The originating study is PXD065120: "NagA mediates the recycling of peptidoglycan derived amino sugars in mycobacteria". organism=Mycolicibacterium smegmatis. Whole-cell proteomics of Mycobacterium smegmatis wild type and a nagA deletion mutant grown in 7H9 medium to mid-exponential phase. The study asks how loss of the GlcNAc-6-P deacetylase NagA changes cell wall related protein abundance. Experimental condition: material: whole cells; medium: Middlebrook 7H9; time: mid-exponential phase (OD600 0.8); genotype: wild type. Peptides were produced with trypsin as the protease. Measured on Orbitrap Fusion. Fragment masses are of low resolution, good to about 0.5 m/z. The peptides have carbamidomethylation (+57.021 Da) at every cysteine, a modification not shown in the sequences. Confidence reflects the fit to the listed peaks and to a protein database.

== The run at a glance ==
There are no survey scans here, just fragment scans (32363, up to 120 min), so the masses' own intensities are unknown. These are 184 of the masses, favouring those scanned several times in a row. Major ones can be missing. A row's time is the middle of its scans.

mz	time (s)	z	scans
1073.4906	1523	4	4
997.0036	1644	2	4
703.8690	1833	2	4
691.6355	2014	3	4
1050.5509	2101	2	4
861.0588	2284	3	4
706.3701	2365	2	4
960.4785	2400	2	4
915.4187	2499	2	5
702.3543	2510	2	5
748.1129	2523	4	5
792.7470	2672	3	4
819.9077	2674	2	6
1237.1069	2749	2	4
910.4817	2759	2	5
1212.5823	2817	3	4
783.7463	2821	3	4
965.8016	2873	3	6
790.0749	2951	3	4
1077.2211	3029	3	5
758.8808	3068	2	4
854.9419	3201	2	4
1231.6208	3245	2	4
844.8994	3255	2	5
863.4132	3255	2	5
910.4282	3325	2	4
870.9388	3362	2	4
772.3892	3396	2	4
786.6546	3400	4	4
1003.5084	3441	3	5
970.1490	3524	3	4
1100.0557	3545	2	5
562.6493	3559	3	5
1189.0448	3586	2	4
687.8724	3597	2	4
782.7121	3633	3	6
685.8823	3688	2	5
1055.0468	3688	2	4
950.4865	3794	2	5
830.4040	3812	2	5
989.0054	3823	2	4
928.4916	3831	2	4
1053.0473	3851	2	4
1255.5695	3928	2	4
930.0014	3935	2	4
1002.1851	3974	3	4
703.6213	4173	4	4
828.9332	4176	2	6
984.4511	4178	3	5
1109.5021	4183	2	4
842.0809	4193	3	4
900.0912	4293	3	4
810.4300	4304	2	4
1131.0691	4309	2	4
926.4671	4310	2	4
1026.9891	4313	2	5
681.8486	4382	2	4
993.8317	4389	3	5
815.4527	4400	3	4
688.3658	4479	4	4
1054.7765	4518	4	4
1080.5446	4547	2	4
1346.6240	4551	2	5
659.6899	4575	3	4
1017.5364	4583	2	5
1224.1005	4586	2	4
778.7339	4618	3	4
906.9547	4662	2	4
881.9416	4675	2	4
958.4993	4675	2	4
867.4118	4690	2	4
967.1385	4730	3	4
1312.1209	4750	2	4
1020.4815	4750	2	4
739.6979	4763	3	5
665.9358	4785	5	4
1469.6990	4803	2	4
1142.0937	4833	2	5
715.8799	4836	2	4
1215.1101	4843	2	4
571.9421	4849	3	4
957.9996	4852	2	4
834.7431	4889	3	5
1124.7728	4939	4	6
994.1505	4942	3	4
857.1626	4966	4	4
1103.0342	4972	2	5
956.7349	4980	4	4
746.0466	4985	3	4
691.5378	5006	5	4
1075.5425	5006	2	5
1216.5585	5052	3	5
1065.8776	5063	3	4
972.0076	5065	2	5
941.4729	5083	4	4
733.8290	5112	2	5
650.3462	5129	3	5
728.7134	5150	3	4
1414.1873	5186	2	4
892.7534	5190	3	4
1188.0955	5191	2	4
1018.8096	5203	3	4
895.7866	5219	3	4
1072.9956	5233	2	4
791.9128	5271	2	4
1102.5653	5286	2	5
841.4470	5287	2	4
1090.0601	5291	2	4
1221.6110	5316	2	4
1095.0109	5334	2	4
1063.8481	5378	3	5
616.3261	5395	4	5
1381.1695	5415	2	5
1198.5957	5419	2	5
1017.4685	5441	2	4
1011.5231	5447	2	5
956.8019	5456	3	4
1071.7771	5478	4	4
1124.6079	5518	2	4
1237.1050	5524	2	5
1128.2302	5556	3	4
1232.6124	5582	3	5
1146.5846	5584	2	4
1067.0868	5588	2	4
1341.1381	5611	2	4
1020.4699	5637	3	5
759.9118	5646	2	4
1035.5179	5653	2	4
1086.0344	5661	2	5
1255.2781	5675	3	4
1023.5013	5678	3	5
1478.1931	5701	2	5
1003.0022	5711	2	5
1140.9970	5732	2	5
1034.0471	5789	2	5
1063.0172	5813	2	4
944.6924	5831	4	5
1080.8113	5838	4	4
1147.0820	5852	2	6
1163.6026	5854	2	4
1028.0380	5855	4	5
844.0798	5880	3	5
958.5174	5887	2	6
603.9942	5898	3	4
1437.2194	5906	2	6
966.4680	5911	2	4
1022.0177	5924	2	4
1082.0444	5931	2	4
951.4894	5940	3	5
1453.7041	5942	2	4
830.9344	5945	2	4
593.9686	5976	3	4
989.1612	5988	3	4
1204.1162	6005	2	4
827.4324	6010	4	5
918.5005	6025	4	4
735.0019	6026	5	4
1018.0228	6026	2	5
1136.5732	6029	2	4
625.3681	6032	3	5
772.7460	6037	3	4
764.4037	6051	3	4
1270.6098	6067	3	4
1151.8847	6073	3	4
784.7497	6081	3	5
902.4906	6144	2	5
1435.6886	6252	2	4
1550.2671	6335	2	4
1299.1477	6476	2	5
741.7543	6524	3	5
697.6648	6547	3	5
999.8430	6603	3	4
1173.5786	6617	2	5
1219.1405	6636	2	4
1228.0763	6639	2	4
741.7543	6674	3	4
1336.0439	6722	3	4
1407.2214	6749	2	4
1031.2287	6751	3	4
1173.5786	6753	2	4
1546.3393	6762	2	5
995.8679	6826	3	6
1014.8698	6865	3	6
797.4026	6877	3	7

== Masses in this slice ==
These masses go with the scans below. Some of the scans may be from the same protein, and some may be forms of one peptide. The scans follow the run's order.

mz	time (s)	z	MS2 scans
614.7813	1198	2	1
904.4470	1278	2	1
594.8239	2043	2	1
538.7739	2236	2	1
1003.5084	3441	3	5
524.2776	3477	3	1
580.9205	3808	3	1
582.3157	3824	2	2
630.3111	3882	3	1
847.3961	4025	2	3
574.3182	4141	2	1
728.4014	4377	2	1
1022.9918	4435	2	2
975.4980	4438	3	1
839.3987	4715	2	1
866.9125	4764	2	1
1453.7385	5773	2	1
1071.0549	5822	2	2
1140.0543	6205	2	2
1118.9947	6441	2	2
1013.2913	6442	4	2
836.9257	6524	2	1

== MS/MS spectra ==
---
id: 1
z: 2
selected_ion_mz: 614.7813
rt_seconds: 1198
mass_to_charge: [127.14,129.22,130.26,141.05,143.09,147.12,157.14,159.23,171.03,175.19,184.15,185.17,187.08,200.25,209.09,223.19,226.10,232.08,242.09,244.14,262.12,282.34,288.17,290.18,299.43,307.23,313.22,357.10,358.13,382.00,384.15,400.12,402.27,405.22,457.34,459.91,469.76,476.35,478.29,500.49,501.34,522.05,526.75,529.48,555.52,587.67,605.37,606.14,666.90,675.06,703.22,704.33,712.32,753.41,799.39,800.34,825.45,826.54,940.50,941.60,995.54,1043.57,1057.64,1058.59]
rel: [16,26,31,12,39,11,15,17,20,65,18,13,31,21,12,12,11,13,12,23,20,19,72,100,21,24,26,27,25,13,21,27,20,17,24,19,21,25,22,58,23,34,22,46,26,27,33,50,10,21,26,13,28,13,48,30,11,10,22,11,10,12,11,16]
Annotated peaks: y1-H2O 157.14, y1 175.19, b2 187.08, b3-H2O 226.10, b3 244.14, y2 290.18, b4-H2O 313.22, a5 402.27, y3 405.22, y4 476.35, y10^2 522.05, p-H2O^2 606.14, y6 712.32, b8 753.41, y7 799.39, y7 isotope 800.34
Call: ADGSVSVHADDR
Match confidence: 0.99

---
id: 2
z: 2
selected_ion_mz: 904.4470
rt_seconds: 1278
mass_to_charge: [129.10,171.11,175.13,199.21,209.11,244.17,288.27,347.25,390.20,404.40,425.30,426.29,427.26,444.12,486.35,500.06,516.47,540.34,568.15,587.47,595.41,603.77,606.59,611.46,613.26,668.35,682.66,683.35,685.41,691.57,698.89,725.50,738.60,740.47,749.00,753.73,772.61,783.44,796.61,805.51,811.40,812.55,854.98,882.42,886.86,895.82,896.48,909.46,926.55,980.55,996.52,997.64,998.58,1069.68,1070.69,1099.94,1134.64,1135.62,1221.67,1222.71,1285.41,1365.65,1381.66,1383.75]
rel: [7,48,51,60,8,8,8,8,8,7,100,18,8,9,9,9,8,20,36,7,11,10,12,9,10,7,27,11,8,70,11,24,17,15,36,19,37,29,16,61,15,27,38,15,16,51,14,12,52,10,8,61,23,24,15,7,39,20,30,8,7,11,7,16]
Annotated peaks: a2 171.11, y1 175.13, b2 199.21, y2 288.27, y3 425.30, y3 isotope 426.29, y4 540.34, y10^2 568.15, b5 587.47, y11^2 611.46, y5 668.35, y12^2 691.57, y6 725.50, y13^2 749.00, a7 783.44, y14-H2O^2 796.61, y14^2 805.51, b7 811.40, y7 812.55, y15^2 854.98, b8 882.42, p-H2O^2 895.82, y8-NH3 909.46, y8 926.55, y9-NH3 980.55, b9 996.52, y9 997.64, y9 isotope 998.58, y10 1134.64, y10 isotope 1135.62, y11 1221.67, y11 isotope 1222.71, b13-H2O 1365.65, y12 1381.66, b13 1383.75
Call: VVIDCSHANSGKDHIR
Match confidence: 0.99

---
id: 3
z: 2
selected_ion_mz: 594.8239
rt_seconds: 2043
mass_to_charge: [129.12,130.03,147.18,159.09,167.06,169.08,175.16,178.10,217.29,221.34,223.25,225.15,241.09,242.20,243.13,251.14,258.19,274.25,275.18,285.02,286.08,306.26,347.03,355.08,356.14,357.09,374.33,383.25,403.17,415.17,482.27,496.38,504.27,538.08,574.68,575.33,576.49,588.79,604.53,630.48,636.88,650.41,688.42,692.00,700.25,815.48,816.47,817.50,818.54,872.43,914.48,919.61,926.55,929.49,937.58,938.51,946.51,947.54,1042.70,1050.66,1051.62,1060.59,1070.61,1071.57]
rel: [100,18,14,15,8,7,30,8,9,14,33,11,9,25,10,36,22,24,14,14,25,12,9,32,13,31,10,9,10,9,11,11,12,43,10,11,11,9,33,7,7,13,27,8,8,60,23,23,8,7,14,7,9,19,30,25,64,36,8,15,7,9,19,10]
Annotated peaks: y1 175.16, b2-H2O 242.20, y2 274.25, y9 929.49, y10-H2O 1042.70, y10 1060.59
Call: KMIADAGIDVR
Match confidence: 0.90
Runners-up: RLPEGFDVQK (0.05)
The fragments do not clearly separate these candidates.

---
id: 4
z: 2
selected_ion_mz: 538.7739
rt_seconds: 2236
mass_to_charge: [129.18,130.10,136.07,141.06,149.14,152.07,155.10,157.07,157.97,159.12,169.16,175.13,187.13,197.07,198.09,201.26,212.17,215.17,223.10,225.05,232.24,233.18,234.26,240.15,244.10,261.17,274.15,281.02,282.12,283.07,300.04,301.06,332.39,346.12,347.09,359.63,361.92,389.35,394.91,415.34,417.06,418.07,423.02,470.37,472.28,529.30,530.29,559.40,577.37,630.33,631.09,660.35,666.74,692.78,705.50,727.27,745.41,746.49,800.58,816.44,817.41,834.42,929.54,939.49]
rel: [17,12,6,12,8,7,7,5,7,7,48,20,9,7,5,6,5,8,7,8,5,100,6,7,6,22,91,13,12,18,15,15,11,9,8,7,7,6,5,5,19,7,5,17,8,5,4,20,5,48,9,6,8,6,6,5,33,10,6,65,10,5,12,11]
Relative to scan 3, the neutral mass is about 112.10 Da lighter. Recurring here: that scan's y1, y2 and y9.
Annotated peaks: y1-H2O 157.07, y1 175.13, a2 233.18, b2 261.17, y2 274.15, b3 332.39, y3 389.35, y5 559.40, y6 630.33, a7 660.35, y7 745.41, y7 isotope 746.49, y8 816.44, y8 isotope 817.41, y9 929.54
Call: M[Oxidation]IADAGIDVR
Match confidence: 0.99

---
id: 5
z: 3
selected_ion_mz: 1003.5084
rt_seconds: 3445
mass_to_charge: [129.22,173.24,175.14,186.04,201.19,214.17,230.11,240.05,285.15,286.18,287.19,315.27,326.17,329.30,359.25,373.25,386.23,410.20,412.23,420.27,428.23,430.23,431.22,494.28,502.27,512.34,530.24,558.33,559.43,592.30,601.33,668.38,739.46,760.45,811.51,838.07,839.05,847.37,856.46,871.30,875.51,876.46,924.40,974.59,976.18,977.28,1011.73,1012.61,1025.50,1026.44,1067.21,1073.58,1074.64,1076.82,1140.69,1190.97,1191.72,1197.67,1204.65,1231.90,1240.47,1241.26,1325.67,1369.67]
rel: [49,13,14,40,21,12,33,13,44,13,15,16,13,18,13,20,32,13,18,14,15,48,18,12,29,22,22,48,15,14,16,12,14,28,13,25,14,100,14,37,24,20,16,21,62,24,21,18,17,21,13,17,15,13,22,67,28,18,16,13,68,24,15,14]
Annotated peaks: b2 129.22, y1 175.14, b4-H2O 285.15, y3 373.25, a7 502.27, b7-H2O 512.34, b7 530.24, y5 558.33, y5 isotope 559.43, y7 760.45, y16^2 871.30, y8 875.51, y9 974.59, y18^2 976.18, y19^2 1011.73, y10 1073.58, y22^2 1190.97, y11 1204.65, y23^2 1240.47, y25^2 1325.67
Call: GASSGGIVTQEAPIHVSNVMVVDSDGKPTR
Match confidence: 0.99

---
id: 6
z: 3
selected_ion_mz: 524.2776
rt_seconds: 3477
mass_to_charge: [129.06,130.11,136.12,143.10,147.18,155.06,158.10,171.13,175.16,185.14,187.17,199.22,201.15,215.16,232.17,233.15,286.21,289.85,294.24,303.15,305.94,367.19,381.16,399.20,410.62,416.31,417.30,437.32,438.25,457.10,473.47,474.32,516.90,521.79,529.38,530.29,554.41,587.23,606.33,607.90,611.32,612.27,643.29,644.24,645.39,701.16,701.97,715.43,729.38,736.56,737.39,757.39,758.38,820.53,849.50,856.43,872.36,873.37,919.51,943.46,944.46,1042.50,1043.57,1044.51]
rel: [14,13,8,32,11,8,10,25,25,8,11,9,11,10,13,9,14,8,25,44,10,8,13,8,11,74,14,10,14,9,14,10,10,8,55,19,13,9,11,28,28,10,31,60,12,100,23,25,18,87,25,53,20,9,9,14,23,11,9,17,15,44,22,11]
Annotated peaks: a2 143.10, y1-NH3 158.10, b2 171.13, y1 175.16, y2-NH3 215.16, y2 232.17, y3-NH3 286.21, y3 303.15, y4 416.31, y4 isotope 417.30, b10^2 521.79, y5 529.38, y5 isotope 530.29, y11^2 607.90, b6-NH3 611.32, b6-NH3 isotope 612.27, y6 644.24, y6 isotope 645.39, y13^2 701.16, y7 715.43, y14^2 736.56, b7 757.39, b7 isotope 758.38, b8 856.43, y9 943.46, b10 1042.50, b10 isotope 1043.57
Call: VAADRDEVADILAGR
Match confidence: 0.99

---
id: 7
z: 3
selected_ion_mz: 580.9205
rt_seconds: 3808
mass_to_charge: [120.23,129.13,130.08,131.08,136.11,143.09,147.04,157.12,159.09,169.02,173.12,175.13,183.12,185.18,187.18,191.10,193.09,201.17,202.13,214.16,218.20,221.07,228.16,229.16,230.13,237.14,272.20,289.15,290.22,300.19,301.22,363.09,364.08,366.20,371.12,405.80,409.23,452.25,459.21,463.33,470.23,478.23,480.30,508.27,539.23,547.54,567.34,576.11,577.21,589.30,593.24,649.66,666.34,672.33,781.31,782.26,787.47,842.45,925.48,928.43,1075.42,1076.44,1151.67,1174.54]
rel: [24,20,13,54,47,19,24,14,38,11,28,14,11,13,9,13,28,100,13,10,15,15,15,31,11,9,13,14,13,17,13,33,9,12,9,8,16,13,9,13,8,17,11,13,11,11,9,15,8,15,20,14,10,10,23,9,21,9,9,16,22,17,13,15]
Annotated peaks: immonium F 120.23, a2 131.08, y1-H2O 157.12, b2 159.09, y1 175.13, y2-H2O 214.16, y3 363.09, y3 isotope 364.08, y4 478.23, a6 539.23, b6 567.34, y5 593.24, b7 666.34, y7 781.31, y7 isotope 782.26, y8 928.43, y9 1075.42, y9 isotope 1076.44, y10 1174.54
Call: SAAAEHVFFGMDDMGR
Match confidence: 0.99

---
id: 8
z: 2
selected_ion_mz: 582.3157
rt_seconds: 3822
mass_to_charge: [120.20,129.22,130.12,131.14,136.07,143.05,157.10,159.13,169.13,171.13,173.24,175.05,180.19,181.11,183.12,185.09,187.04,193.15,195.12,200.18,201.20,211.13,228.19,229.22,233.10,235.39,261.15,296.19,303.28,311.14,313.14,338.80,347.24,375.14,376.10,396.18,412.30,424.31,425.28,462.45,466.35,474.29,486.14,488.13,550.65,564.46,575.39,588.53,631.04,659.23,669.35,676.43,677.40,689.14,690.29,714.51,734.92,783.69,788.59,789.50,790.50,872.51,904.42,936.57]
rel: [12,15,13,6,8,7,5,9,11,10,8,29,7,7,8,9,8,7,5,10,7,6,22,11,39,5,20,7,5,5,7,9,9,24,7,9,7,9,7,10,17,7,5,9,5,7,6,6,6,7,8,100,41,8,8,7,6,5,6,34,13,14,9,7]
Annotated peaks: immonium Y 136.07, y1-H2O 157.10, y1 175.05, a3 200.18, b3 228.19, y2 303.28, y5^2 338.80, a4 347.24, b4 375.14, b4 isotope 376.10, y3 466.35, b5 488.13, y5 676.43, y5 isotope 677.40, y6 789.50, y6 isotope 790.50, y7 936.57
Call: GGIM[Oxidation]LPIYQR
Match confidence: 0.99

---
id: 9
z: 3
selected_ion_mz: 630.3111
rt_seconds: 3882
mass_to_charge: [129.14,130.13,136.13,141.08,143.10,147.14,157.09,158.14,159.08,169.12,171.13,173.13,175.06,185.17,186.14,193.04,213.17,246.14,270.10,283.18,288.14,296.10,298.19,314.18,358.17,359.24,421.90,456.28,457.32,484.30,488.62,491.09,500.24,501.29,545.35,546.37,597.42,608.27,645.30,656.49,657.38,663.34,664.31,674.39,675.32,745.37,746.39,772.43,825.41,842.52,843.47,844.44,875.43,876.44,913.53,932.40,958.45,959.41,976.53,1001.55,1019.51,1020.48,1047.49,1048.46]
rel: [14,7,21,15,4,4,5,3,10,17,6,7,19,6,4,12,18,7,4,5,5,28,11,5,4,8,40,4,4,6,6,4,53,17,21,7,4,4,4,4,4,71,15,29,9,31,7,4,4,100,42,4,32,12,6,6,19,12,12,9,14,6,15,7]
Annotated peaks: a1 129.14, immonium Y 136.13, y1-H2O 157.09, immonium W 159.08, y1 175.06, b3^2 193.04, y2 246.14, y3 359.24, y7^2 421.90, b4 500.24, b4 isotope 501.29, y4 545.35, y4 isotope 546.37, b11^2 608.27, b5-H2O 645.30, b5 663.34, b5 isotope 664.31, y5 674.39, y5 isotope 675.32, y6 745.37, y6 isotope 746.39, y7-NH3 825.41, y7 842.52, y7 isotope 843.47, b7 875.43, b7 isotope 876.44, y8 913.53, b8-H2O 958.45, b8-H2O isotope 959.41, b8 976.53, b9 1047.49, b9 isotope 1048.46
Call: RVEDYPDTAPAEWLAR
Match confidence: 0.99

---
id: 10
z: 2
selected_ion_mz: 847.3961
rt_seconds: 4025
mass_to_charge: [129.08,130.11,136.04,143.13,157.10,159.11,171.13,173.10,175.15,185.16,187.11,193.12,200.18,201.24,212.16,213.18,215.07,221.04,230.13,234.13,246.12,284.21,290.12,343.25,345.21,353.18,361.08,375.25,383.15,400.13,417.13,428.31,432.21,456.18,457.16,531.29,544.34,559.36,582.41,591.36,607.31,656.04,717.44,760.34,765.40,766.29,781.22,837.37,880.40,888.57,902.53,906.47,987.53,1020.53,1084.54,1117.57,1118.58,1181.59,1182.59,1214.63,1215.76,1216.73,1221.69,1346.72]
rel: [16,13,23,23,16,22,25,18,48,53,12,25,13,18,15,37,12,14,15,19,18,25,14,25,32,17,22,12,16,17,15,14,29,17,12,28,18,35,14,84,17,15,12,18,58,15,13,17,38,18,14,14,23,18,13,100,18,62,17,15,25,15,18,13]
Annotated peaks: a2 143.13, y1-H2O 157.10, b2 171.13, y1 175.15, y2 246.12, b3 284.21, y3 345.21, a6 or y11-H2O^2 582.41, y11^2 591.36, y5 607.31, y7 765.40, y7 isotope 766.29, y8 880.40, y10 1084.54, y11 1181.59, y11 isotope 1182.59
Call: GLINDPGM[Oxidation]DGTFDVAR
Match confidence: 0.99

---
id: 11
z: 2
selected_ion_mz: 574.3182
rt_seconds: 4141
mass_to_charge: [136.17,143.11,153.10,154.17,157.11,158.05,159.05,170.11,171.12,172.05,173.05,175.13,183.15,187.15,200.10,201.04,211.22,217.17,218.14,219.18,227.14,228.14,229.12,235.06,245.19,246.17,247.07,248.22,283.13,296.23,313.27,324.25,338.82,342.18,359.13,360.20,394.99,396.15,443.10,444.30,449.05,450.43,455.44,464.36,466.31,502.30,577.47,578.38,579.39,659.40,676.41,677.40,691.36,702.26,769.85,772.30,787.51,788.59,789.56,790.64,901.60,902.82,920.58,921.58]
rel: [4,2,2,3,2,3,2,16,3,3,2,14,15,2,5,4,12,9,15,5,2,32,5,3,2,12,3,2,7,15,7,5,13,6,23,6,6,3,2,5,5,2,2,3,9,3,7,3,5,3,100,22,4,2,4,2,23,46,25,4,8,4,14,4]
Relative to scan 8, this peptide measures about 15.99 Da lighter. The peaks in common include scan 8's b3, y1, y3, y5 and y5^2. Moved by the same mass: that scan's b4 to 359.13, y7 to 920.58.
Annotated peaks: immonium Y 136.17, y1-H2O 157.11, y1 175.13, a3 200.10, b3 228.14, y5^2 338.82, b4 359.13, b4 isotope 360.20, a5 444.30, y3 466.31, y4 579.39, y5-NH3 659.40, y5 676.41, y5 isotope 677.40, y7 920.58, y7 isotope 921.58
Call: GGIMLPIYQR
Match confidence: 0.99

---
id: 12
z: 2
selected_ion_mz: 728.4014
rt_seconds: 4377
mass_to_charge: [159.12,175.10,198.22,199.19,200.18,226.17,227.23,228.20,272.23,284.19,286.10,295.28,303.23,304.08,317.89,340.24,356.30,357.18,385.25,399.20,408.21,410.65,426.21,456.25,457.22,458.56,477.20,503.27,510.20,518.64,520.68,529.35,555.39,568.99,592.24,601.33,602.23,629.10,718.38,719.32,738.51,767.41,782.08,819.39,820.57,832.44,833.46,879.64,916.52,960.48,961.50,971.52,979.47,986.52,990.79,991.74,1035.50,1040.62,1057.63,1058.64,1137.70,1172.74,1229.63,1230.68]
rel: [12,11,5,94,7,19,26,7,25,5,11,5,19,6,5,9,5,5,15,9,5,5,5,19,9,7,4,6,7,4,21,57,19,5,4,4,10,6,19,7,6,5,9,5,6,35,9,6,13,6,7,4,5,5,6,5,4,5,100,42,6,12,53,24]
Annotated peaks: y1 175.10, a2 199.19, b2 227.23, y2 272.23, b3 284.19, y3 385.25, b4 399.20, y4 456.25, y9^2 529.35, y5 555.39, y6 718.38, y6 isotope 719.32, b7 738.51, y7 832.44, y7 isotope 833.46, y8 960.48, y9-NH3 1040.62, y9 1057.63, y9 isotope 1058.64, y10 1172.74, y11 1229.63, y11 isotope 1230.68
Call: LIGDPQNYVALPR
Match confidence: 0.99

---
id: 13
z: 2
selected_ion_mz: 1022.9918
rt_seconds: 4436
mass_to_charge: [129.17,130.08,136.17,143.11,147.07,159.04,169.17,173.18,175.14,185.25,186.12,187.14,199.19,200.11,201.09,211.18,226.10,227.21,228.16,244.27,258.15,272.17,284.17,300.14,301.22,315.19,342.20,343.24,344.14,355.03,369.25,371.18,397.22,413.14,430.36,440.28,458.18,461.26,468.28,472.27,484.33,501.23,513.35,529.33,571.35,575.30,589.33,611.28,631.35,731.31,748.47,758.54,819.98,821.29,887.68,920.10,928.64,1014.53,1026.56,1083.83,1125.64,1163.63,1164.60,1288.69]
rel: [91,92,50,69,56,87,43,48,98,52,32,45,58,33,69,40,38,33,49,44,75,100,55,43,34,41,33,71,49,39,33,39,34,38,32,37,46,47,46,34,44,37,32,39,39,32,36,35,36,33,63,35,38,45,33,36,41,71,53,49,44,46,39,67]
Annotated peaks: y1-H2O 129.17, immonium Y 136.17, b2 143.11, y1 147.07, immonium W 159.04, a3 244.27, b3 272.17, b4 343.24, b5 529.33, y6 748.47, y14^2 887.68, y8 1026.56, y9 1125.64, y10 1288.69
Call: AAEAWIDYVYDRPNYAK
Match confidence: 0.99

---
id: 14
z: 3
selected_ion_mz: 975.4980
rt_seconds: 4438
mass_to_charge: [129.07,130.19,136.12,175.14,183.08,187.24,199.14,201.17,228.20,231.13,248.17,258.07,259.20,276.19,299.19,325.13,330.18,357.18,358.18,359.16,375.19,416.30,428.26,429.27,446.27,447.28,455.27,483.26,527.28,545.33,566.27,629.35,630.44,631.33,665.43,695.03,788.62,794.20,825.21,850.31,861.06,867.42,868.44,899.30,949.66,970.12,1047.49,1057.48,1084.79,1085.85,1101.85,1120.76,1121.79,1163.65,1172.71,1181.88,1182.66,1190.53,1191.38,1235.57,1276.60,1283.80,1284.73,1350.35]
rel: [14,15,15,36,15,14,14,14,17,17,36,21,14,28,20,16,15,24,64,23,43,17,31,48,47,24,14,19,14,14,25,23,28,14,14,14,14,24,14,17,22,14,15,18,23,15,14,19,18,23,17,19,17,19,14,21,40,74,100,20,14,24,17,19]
Annotated peaks: y1 175.14, a2 248.17, b2-H2O or y4^2 258.07, b2 276.19, b3-H2O 357.18, b3-NH3 358.18, b3 375.19, y3 416.30, b4-H2O 428.26, b4-NH3 429.27, b4 446.27, b5-H2O 527.28, b5 545.33, y6 629.35, y24^3 794.20, y8 867.42, y17^2 899.30, y18^2 949.66, y22^2 1085.85, y11 1182.66, y24^2 1190.53, y12 1283.80, y12 isotope 1284.73
Call: QFVAVPLGSGATVEGQ[Deamidated]VTGEETHGGVQLR
Match confidence: 0.80
Runners-up: QFVAVPLGSGATVEGQVTGEETHGGVQ[Deamidated]LR (0.05)
The site of the modification is ambiguous.

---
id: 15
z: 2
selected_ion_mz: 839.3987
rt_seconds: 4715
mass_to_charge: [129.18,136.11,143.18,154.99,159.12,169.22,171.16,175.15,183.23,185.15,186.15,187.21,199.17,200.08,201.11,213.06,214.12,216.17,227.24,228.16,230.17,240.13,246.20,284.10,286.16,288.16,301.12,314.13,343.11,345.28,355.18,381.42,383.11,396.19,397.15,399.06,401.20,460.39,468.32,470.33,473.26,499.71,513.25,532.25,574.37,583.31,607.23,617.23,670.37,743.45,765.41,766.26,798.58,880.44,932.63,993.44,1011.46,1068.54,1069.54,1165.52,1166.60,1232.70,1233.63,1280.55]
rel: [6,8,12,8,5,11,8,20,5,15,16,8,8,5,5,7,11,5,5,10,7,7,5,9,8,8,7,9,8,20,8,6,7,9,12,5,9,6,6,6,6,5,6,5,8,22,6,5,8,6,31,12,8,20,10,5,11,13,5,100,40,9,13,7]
Relative to scan 10, this peptide measures about 15.99 Da lighter. Recurring here: that scan's b2, b3, y1, y2, y3, y5, y7 and y8. Shifted by that mass, divided by the ion's charge: that scan's y10 to 1068.54, y11 to 1165.52, y11^2 to 583.31.
Annotated peaks: a2 143.18, b2 171.16, y1 175.15, y2-H2O 228.16, y2 246.20, b3 284.10, y3 345.28, y4 460.39, b5 513.25, y11^2 583.31, y5 607.23, y7 765.41, y7 isotope 766.26, y8 880.44, y9-H2O 993.44, y9 1011.46, y10 1068.54, y10 isotope 1069.54, y11 1165.52, y11 isotope 1166.60, y12 1280.55
Call: GLINDPGMDGTFDVAR
Match confidence: 0.99

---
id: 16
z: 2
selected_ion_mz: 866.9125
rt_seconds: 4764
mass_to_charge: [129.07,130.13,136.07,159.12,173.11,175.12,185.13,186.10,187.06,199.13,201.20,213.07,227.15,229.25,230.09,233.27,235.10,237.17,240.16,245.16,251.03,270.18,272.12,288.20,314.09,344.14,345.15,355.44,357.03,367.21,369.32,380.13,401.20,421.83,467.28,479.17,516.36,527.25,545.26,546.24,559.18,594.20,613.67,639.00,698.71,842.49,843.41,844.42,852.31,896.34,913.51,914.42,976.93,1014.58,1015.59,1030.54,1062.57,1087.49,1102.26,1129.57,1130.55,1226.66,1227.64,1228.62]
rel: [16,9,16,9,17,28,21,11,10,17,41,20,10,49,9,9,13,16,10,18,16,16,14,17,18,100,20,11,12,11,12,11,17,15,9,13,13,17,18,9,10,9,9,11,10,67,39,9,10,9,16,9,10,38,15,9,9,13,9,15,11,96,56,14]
Against scan 9, the neutral mass is about 156.10 Da lighter. Recurring here: that scan's y1, y4, y7, y7^2 and y8. Shifted by that mass: scan 9's b4 to 344.14 (b3 here).
Annotated peaks: immonium Y 136.07, immonium W 159.12, y1 175.12, a2 201.20, b2 229.25, b3 344.14, y7^2 421.83, a4 479.17, y4-H2O 527.25, y4 545.26, y7 842.49, y7 isotope 843.41, y8 913.51, y8 isotope 914.42, y9 1014.58, y9 isotope 1015.59, y10 1129.57, y10 isotope 1130.55, y11 1226.66, y11 isotope 1227.64
Call: VEDYPDTAPAEWLAR
Match confidence: 0.99

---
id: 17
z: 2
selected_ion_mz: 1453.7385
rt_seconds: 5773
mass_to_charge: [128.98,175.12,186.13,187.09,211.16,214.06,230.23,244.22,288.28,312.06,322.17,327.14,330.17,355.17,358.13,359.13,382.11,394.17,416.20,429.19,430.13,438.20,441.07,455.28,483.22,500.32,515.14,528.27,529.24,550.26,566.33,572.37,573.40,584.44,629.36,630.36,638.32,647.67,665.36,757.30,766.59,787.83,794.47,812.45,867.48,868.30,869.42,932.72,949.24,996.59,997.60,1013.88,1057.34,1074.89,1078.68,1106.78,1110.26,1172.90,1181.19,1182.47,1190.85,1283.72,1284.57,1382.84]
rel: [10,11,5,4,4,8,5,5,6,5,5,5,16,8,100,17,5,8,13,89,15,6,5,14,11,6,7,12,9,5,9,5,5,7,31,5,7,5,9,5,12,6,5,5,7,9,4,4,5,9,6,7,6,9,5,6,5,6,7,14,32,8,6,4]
Annotated peaks: y1 175.12, y2 288.28, a3 330.17, b3 358.13, b3 isotope 359.13, y3 416.20, b4 429.19, b4 isotope 430.13, a5 500.32, b5 528.27, y5 572.37, y6 629.36, y6 isotope 630.36, y7 766.59, y8 867.48, y9 996.59, y9 isotope 997.60, y11 1182.47, y12 1283.72, y12 isotope 1284.57, y13 1382.84
Call: [Gln->pyro-Glu]-QFVAVPLGSGATVEGQVTGEETHGGVQLR
Match confidence: 0.99

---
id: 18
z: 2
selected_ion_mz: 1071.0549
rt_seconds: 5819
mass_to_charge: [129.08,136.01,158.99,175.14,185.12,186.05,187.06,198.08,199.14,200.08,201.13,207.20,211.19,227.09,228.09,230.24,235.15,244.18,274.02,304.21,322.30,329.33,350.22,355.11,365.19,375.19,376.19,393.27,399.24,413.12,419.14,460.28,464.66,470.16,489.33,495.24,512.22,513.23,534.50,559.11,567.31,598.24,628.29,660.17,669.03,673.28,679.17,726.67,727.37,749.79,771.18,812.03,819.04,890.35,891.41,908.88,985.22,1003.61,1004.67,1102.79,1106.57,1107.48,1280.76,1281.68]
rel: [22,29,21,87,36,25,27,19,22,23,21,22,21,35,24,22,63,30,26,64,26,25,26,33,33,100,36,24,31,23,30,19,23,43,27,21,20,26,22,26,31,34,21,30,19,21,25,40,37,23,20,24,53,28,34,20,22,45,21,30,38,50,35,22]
Annotated peaks: y1 175.14, a2 207.20, b2 235.15, b3-H2O 304.21, b3 322.30, a4 365.19, b4-H2O 375.19, b4-H2O isotope 376.19, b4 393.27, y4-NH3 399.24, y5-H2O 495.24, y5 513.23, y12-H2O^2 669.03, y13^2 726.67, y9 1003.61, y9 isotope 1004.67, y10 1102.79
Call: SFSAIPSPHDVLTEFPLGAR
Match confidence: 0.99

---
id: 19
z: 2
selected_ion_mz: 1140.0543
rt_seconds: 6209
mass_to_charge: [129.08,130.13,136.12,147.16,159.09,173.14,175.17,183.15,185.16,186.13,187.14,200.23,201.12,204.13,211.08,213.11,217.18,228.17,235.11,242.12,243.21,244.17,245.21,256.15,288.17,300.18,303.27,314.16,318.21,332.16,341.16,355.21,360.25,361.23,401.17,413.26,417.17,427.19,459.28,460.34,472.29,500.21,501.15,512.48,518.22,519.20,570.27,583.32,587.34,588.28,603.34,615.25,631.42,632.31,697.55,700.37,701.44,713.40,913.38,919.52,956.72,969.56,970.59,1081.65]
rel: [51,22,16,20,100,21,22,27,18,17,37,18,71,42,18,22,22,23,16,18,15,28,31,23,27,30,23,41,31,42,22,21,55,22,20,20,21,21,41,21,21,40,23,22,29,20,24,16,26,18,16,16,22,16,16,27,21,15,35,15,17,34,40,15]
Annotated peaks: y1-H2O 129.08, y1 147.16, immonium W 159.09, a2 173.14, b2-H2O 183.15, y2-NH3 187.14, b2 201.12, y2 204.13, y3 303.27, b3-H2O 314.16, b3 332.16, y4 360.25, y5 459.28, b4-H2O 500.21, b4 518.22, y6-NH3 570.27, y6 587.34, a5 603.34, b5 631.42, y7 or b6-H2O 700.37, y10 969.56
Call: EAMWLSFDSDQPTALQVGVGK
Match confidence: 0.99

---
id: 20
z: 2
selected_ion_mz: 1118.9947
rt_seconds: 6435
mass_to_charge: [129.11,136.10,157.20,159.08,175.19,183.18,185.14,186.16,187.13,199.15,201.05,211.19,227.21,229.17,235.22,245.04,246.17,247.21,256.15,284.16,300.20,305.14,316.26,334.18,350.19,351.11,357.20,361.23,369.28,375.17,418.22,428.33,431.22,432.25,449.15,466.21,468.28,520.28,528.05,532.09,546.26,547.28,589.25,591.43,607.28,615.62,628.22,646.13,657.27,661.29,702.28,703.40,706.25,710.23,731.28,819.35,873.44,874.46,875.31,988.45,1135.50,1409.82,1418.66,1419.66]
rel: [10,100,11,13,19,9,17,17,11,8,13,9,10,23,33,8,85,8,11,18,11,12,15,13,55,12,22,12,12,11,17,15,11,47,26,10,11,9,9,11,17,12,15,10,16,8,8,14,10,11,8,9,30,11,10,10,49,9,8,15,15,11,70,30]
Annotated peaks: immonium Y 136.10, y1-H2O 157.20, y1 175.19, b2 187.13, y2-NH3 229.17, y2 246.17, b3 350.19, b3 isotope 351.11, y3 361.23, b4-H2O 431.22, y4 432.25, b4 449.15, y5 547.28, y10^2 661.29, b7 706.25, y6 or y11^2 710.23, b8 819.35, y7 873.44, y7 isotope 874.46, y8 988.45, y9 1135.50, y11 1418.66, y11 isotope 1419.66
Call: DAYVEAGLPWFDYYDADAR
Match confidence: 0.99

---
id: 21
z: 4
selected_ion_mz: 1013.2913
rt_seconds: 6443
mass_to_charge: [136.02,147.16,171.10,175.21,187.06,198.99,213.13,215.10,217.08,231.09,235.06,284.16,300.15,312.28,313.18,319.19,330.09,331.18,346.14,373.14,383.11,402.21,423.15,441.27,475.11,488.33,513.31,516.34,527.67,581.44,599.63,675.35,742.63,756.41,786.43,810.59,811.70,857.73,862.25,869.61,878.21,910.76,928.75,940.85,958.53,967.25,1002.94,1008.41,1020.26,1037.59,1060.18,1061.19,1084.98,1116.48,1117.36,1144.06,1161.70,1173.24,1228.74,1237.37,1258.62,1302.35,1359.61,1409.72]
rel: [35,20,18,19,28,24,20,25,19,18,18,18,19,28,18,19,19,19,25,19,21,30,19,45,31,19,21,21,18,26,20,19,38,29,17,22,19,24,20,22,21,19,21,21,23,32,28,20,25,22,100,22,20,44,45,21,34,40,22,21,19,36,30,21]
Annotated peaks: immonium Y 136.02, y1 147.16, b2-H2O 198.99, b2 217.08, y3 319.19, b3 330.09, b4-H2O 475.11, b6-H2O 675.35, y14^2 810.59, b18^2 967.25, y20^2 or b21^2 1116.48, b36^3 1302.35, y25^2 1409.72
Call: ESLYAELGLADATDEQLLDALAQHPILIERPFVVTAK
Match confidence: 0.60

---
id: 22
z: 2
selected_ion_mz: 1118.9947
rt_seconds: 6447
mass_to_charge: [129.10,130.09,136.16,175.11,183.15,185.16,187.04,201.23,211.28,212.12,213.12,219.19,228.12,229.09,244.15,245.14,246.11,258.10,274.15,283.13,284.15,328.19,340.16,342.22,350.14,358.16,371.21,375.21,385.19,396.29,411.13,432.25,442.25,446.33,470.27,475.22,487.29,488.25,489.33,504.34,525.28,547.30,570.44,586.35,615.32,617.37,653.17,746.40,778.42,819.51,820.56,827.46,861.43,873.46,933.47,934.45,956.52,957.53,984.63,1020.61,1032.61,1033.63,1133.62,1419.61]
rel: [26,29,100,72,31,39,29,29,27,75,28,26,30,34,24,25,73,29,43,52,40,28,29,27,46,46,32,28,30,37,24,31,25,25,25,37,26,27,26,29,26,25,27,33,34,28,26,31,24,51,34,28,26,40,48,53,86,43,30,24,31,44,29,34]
The same precursor as scan 20 and at about the same time. Shared peaks include scan 20's b2, b3, b8, y1, y2, y4, y5 and y7.
Annotated peaks: immonium Y 136.16, y1 175.11, b2 187.04, y2-H2O 228.12, y2 246.11, b3 350.14, y4 432.25, y5 547.30, b8 819.51, b8 isotope 820.56, y7 873.46
Call: DAYVEAGLPWFDYYDADAR
Match confidence: 0.90

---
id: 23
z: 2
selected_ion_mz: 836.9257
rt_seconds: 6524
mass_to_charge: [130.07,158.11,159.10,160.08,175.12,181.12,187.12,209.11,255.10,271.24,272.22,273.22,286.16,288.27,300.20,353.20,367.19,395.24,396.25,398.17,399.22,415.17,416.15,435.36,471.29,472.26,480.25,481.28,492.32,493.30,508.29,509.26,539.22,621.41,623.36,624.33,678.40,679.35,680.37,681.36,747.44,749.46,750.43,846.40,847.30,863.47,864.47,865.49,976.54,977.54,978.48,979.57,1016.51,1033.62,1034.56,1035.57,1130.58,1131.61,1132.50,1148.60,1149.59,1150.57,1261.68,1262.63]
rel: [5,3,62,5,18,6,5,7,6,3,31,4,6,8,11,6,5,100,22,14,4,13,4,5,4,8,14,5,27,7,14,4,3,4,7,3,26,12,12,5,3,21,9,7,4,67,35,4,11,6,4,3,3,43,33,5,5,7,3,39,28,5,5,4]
Annotated peaks: y1-NH3 158.11, immonium W 159.10, y1 175.12, b2-NH3 209.11, y2-NH3 271.24, y2 288.27, b3-NH3 395.24, b3-NH3 isotope 396.25, y3 435.36, y9-H2O^2 or y9-NH3^2 480.25, y4 492.32, y4 isotope 493.30, b4-NH3 508.29, b4-NH3 isotope 509.26, y5 621.41, b5-NH3 623.36, b5-NH3 isotope 624.33, y6 678.40, y7 749.46, y7 isotope 750.43, y8-NH3 846.40, y8-NH3 isotope 847.30, y8 863.47, y8 isotope 864.47, y9 976.54, y10-NH3 1016.51, y10 1033.62, y10 isotope 1034.56, y11-H2O 1130.58, y11-NH3 1131.61, y11-NH3 isotope 1132.50, y11 1148.60, y11 isotope 1149.59, y12 1261.68, y12 isotope 1262.63
Call: QPWLDGINAGEGFIR
Match confidence: 0.99

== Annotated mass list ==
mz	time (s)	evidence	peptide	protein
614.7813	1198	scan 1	ADGSVSVHADDR	nucS
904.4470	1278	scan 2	VVIDCSHANSGKDHIR	Phospho-2-dehydro-3-deoxyheptonate aldolase (I7G0N8)
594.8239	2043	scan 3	KMIADAGIDVR	arsenate reductase (glutathione/glutaredoxin) (I7GE44)
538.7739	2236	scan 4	M[Oxidation]IADAGIDVR	arsenate reductase (glutathione/glutaredoxin) (I7GE44)
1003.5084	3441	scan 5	GASSGGIVTQEAPIHVSNVMVVDSDGKPTR	rplX
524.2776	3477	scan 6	VAADRDEVADILAGR	Phospho-2-dehydro-3-deoxyheptonate aldolase (I7G0N8)
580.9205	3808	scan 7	SAAAEHVFFGMDDMGR	Phospho-2-dehydro-3-deoxyheptonate aldolase (I7G0N8)
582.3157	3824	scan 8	GGIM[Oxidation]LPIYQR	Integral membrane protein (I7GG50)
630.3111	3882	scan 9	RVEDYPDTAPAEWLAR	Integral membrane protein (I7GG50)
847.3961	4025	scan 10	GLINDPGM[Oxidation]DGTFDVAR	Phospho-2-dehydro-3-deoxyheptonate aldolase (I7G0N8)
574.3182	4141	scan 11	GGIMLPIYQR	Integral membrane protein (I7GG50)
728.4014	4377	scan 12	LIGDPQNYVALPR	Integral membrane protein (I7GG50)
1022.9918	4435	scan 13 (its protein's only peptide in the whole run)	AAEAWIDYVYDRPNYAK	ABC transporter solute-binding protein (I7GAV7) (rests on one peptide)
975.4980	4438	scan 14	QFVAVPLGSGATVEGQ[Deamidated]VTGEETHGGVQLR (site uncertain)	Integral membrane protein (I7GG50)
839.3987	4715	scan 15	GLINDPGMDGTFDVAR	Phospho-2-dehydro-3-deoxyheptonate aldolase (I7G0N8)
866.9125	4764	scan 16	VEDYPDTAPAEWLAR	Integral membrane protein (I7GG50)
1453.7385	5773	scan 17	[Gln->pyro-Glu]-QFVAVPLGSGATVEGQVTGEETHGGVQLR	Integral membrane protein (I7GG50)
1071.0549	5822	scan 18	SFSAIPSPHDVLTEFPLGAR	Phospho-2-dehydro-3-deoxyheptonate aldolase (I7G0N8)
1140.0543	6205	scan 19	EAMWLSFDSDQPTALQVGVGK	Integral membrane protein (I7GG50)
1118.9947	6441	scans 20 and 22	DAYVEAGLPWFDYYDADAR	Integral membrane protein (I7GG50)
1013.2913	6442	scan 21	ESLYAELGLADATDEQLLDALAQHPILIERPFVVTAK (uncertain)	arsenate reductase (glutathione/glutaredoxin) (I7GE44), if the peptide is right
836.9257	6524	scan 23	QPWLDGINAGEGFIR	Integral membrane protein (I7GG50)

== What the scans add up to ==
- Scans 2, 6, 7, 10, 15 and 18: 5 peptides of Phospho-2-dehydro-3-deoxyheptonate aldolase (MSMEI_2729, I7G0N8). These scans cover residues 19-38, 43-57, 113-128, 209-224 and 270-285 of its 350 residues.
- Scans 3 and 4: 2 peptides of arsenate reductase (glutathione/glutaredoxin) (MSMEI_5279, I7GE44). These scans cover residues 47-57 of its 115 residues. Scan 21 may belong here too.
- Scans 8, 9, 11, 12, 14, 16, 17, 19, 20, 22 and 23: 8 peptides of Integral membrane protein (MSMEI_6600, I7GG50). These scans cover residues 48-94, 107-163 and 263-281 of its 330 residues.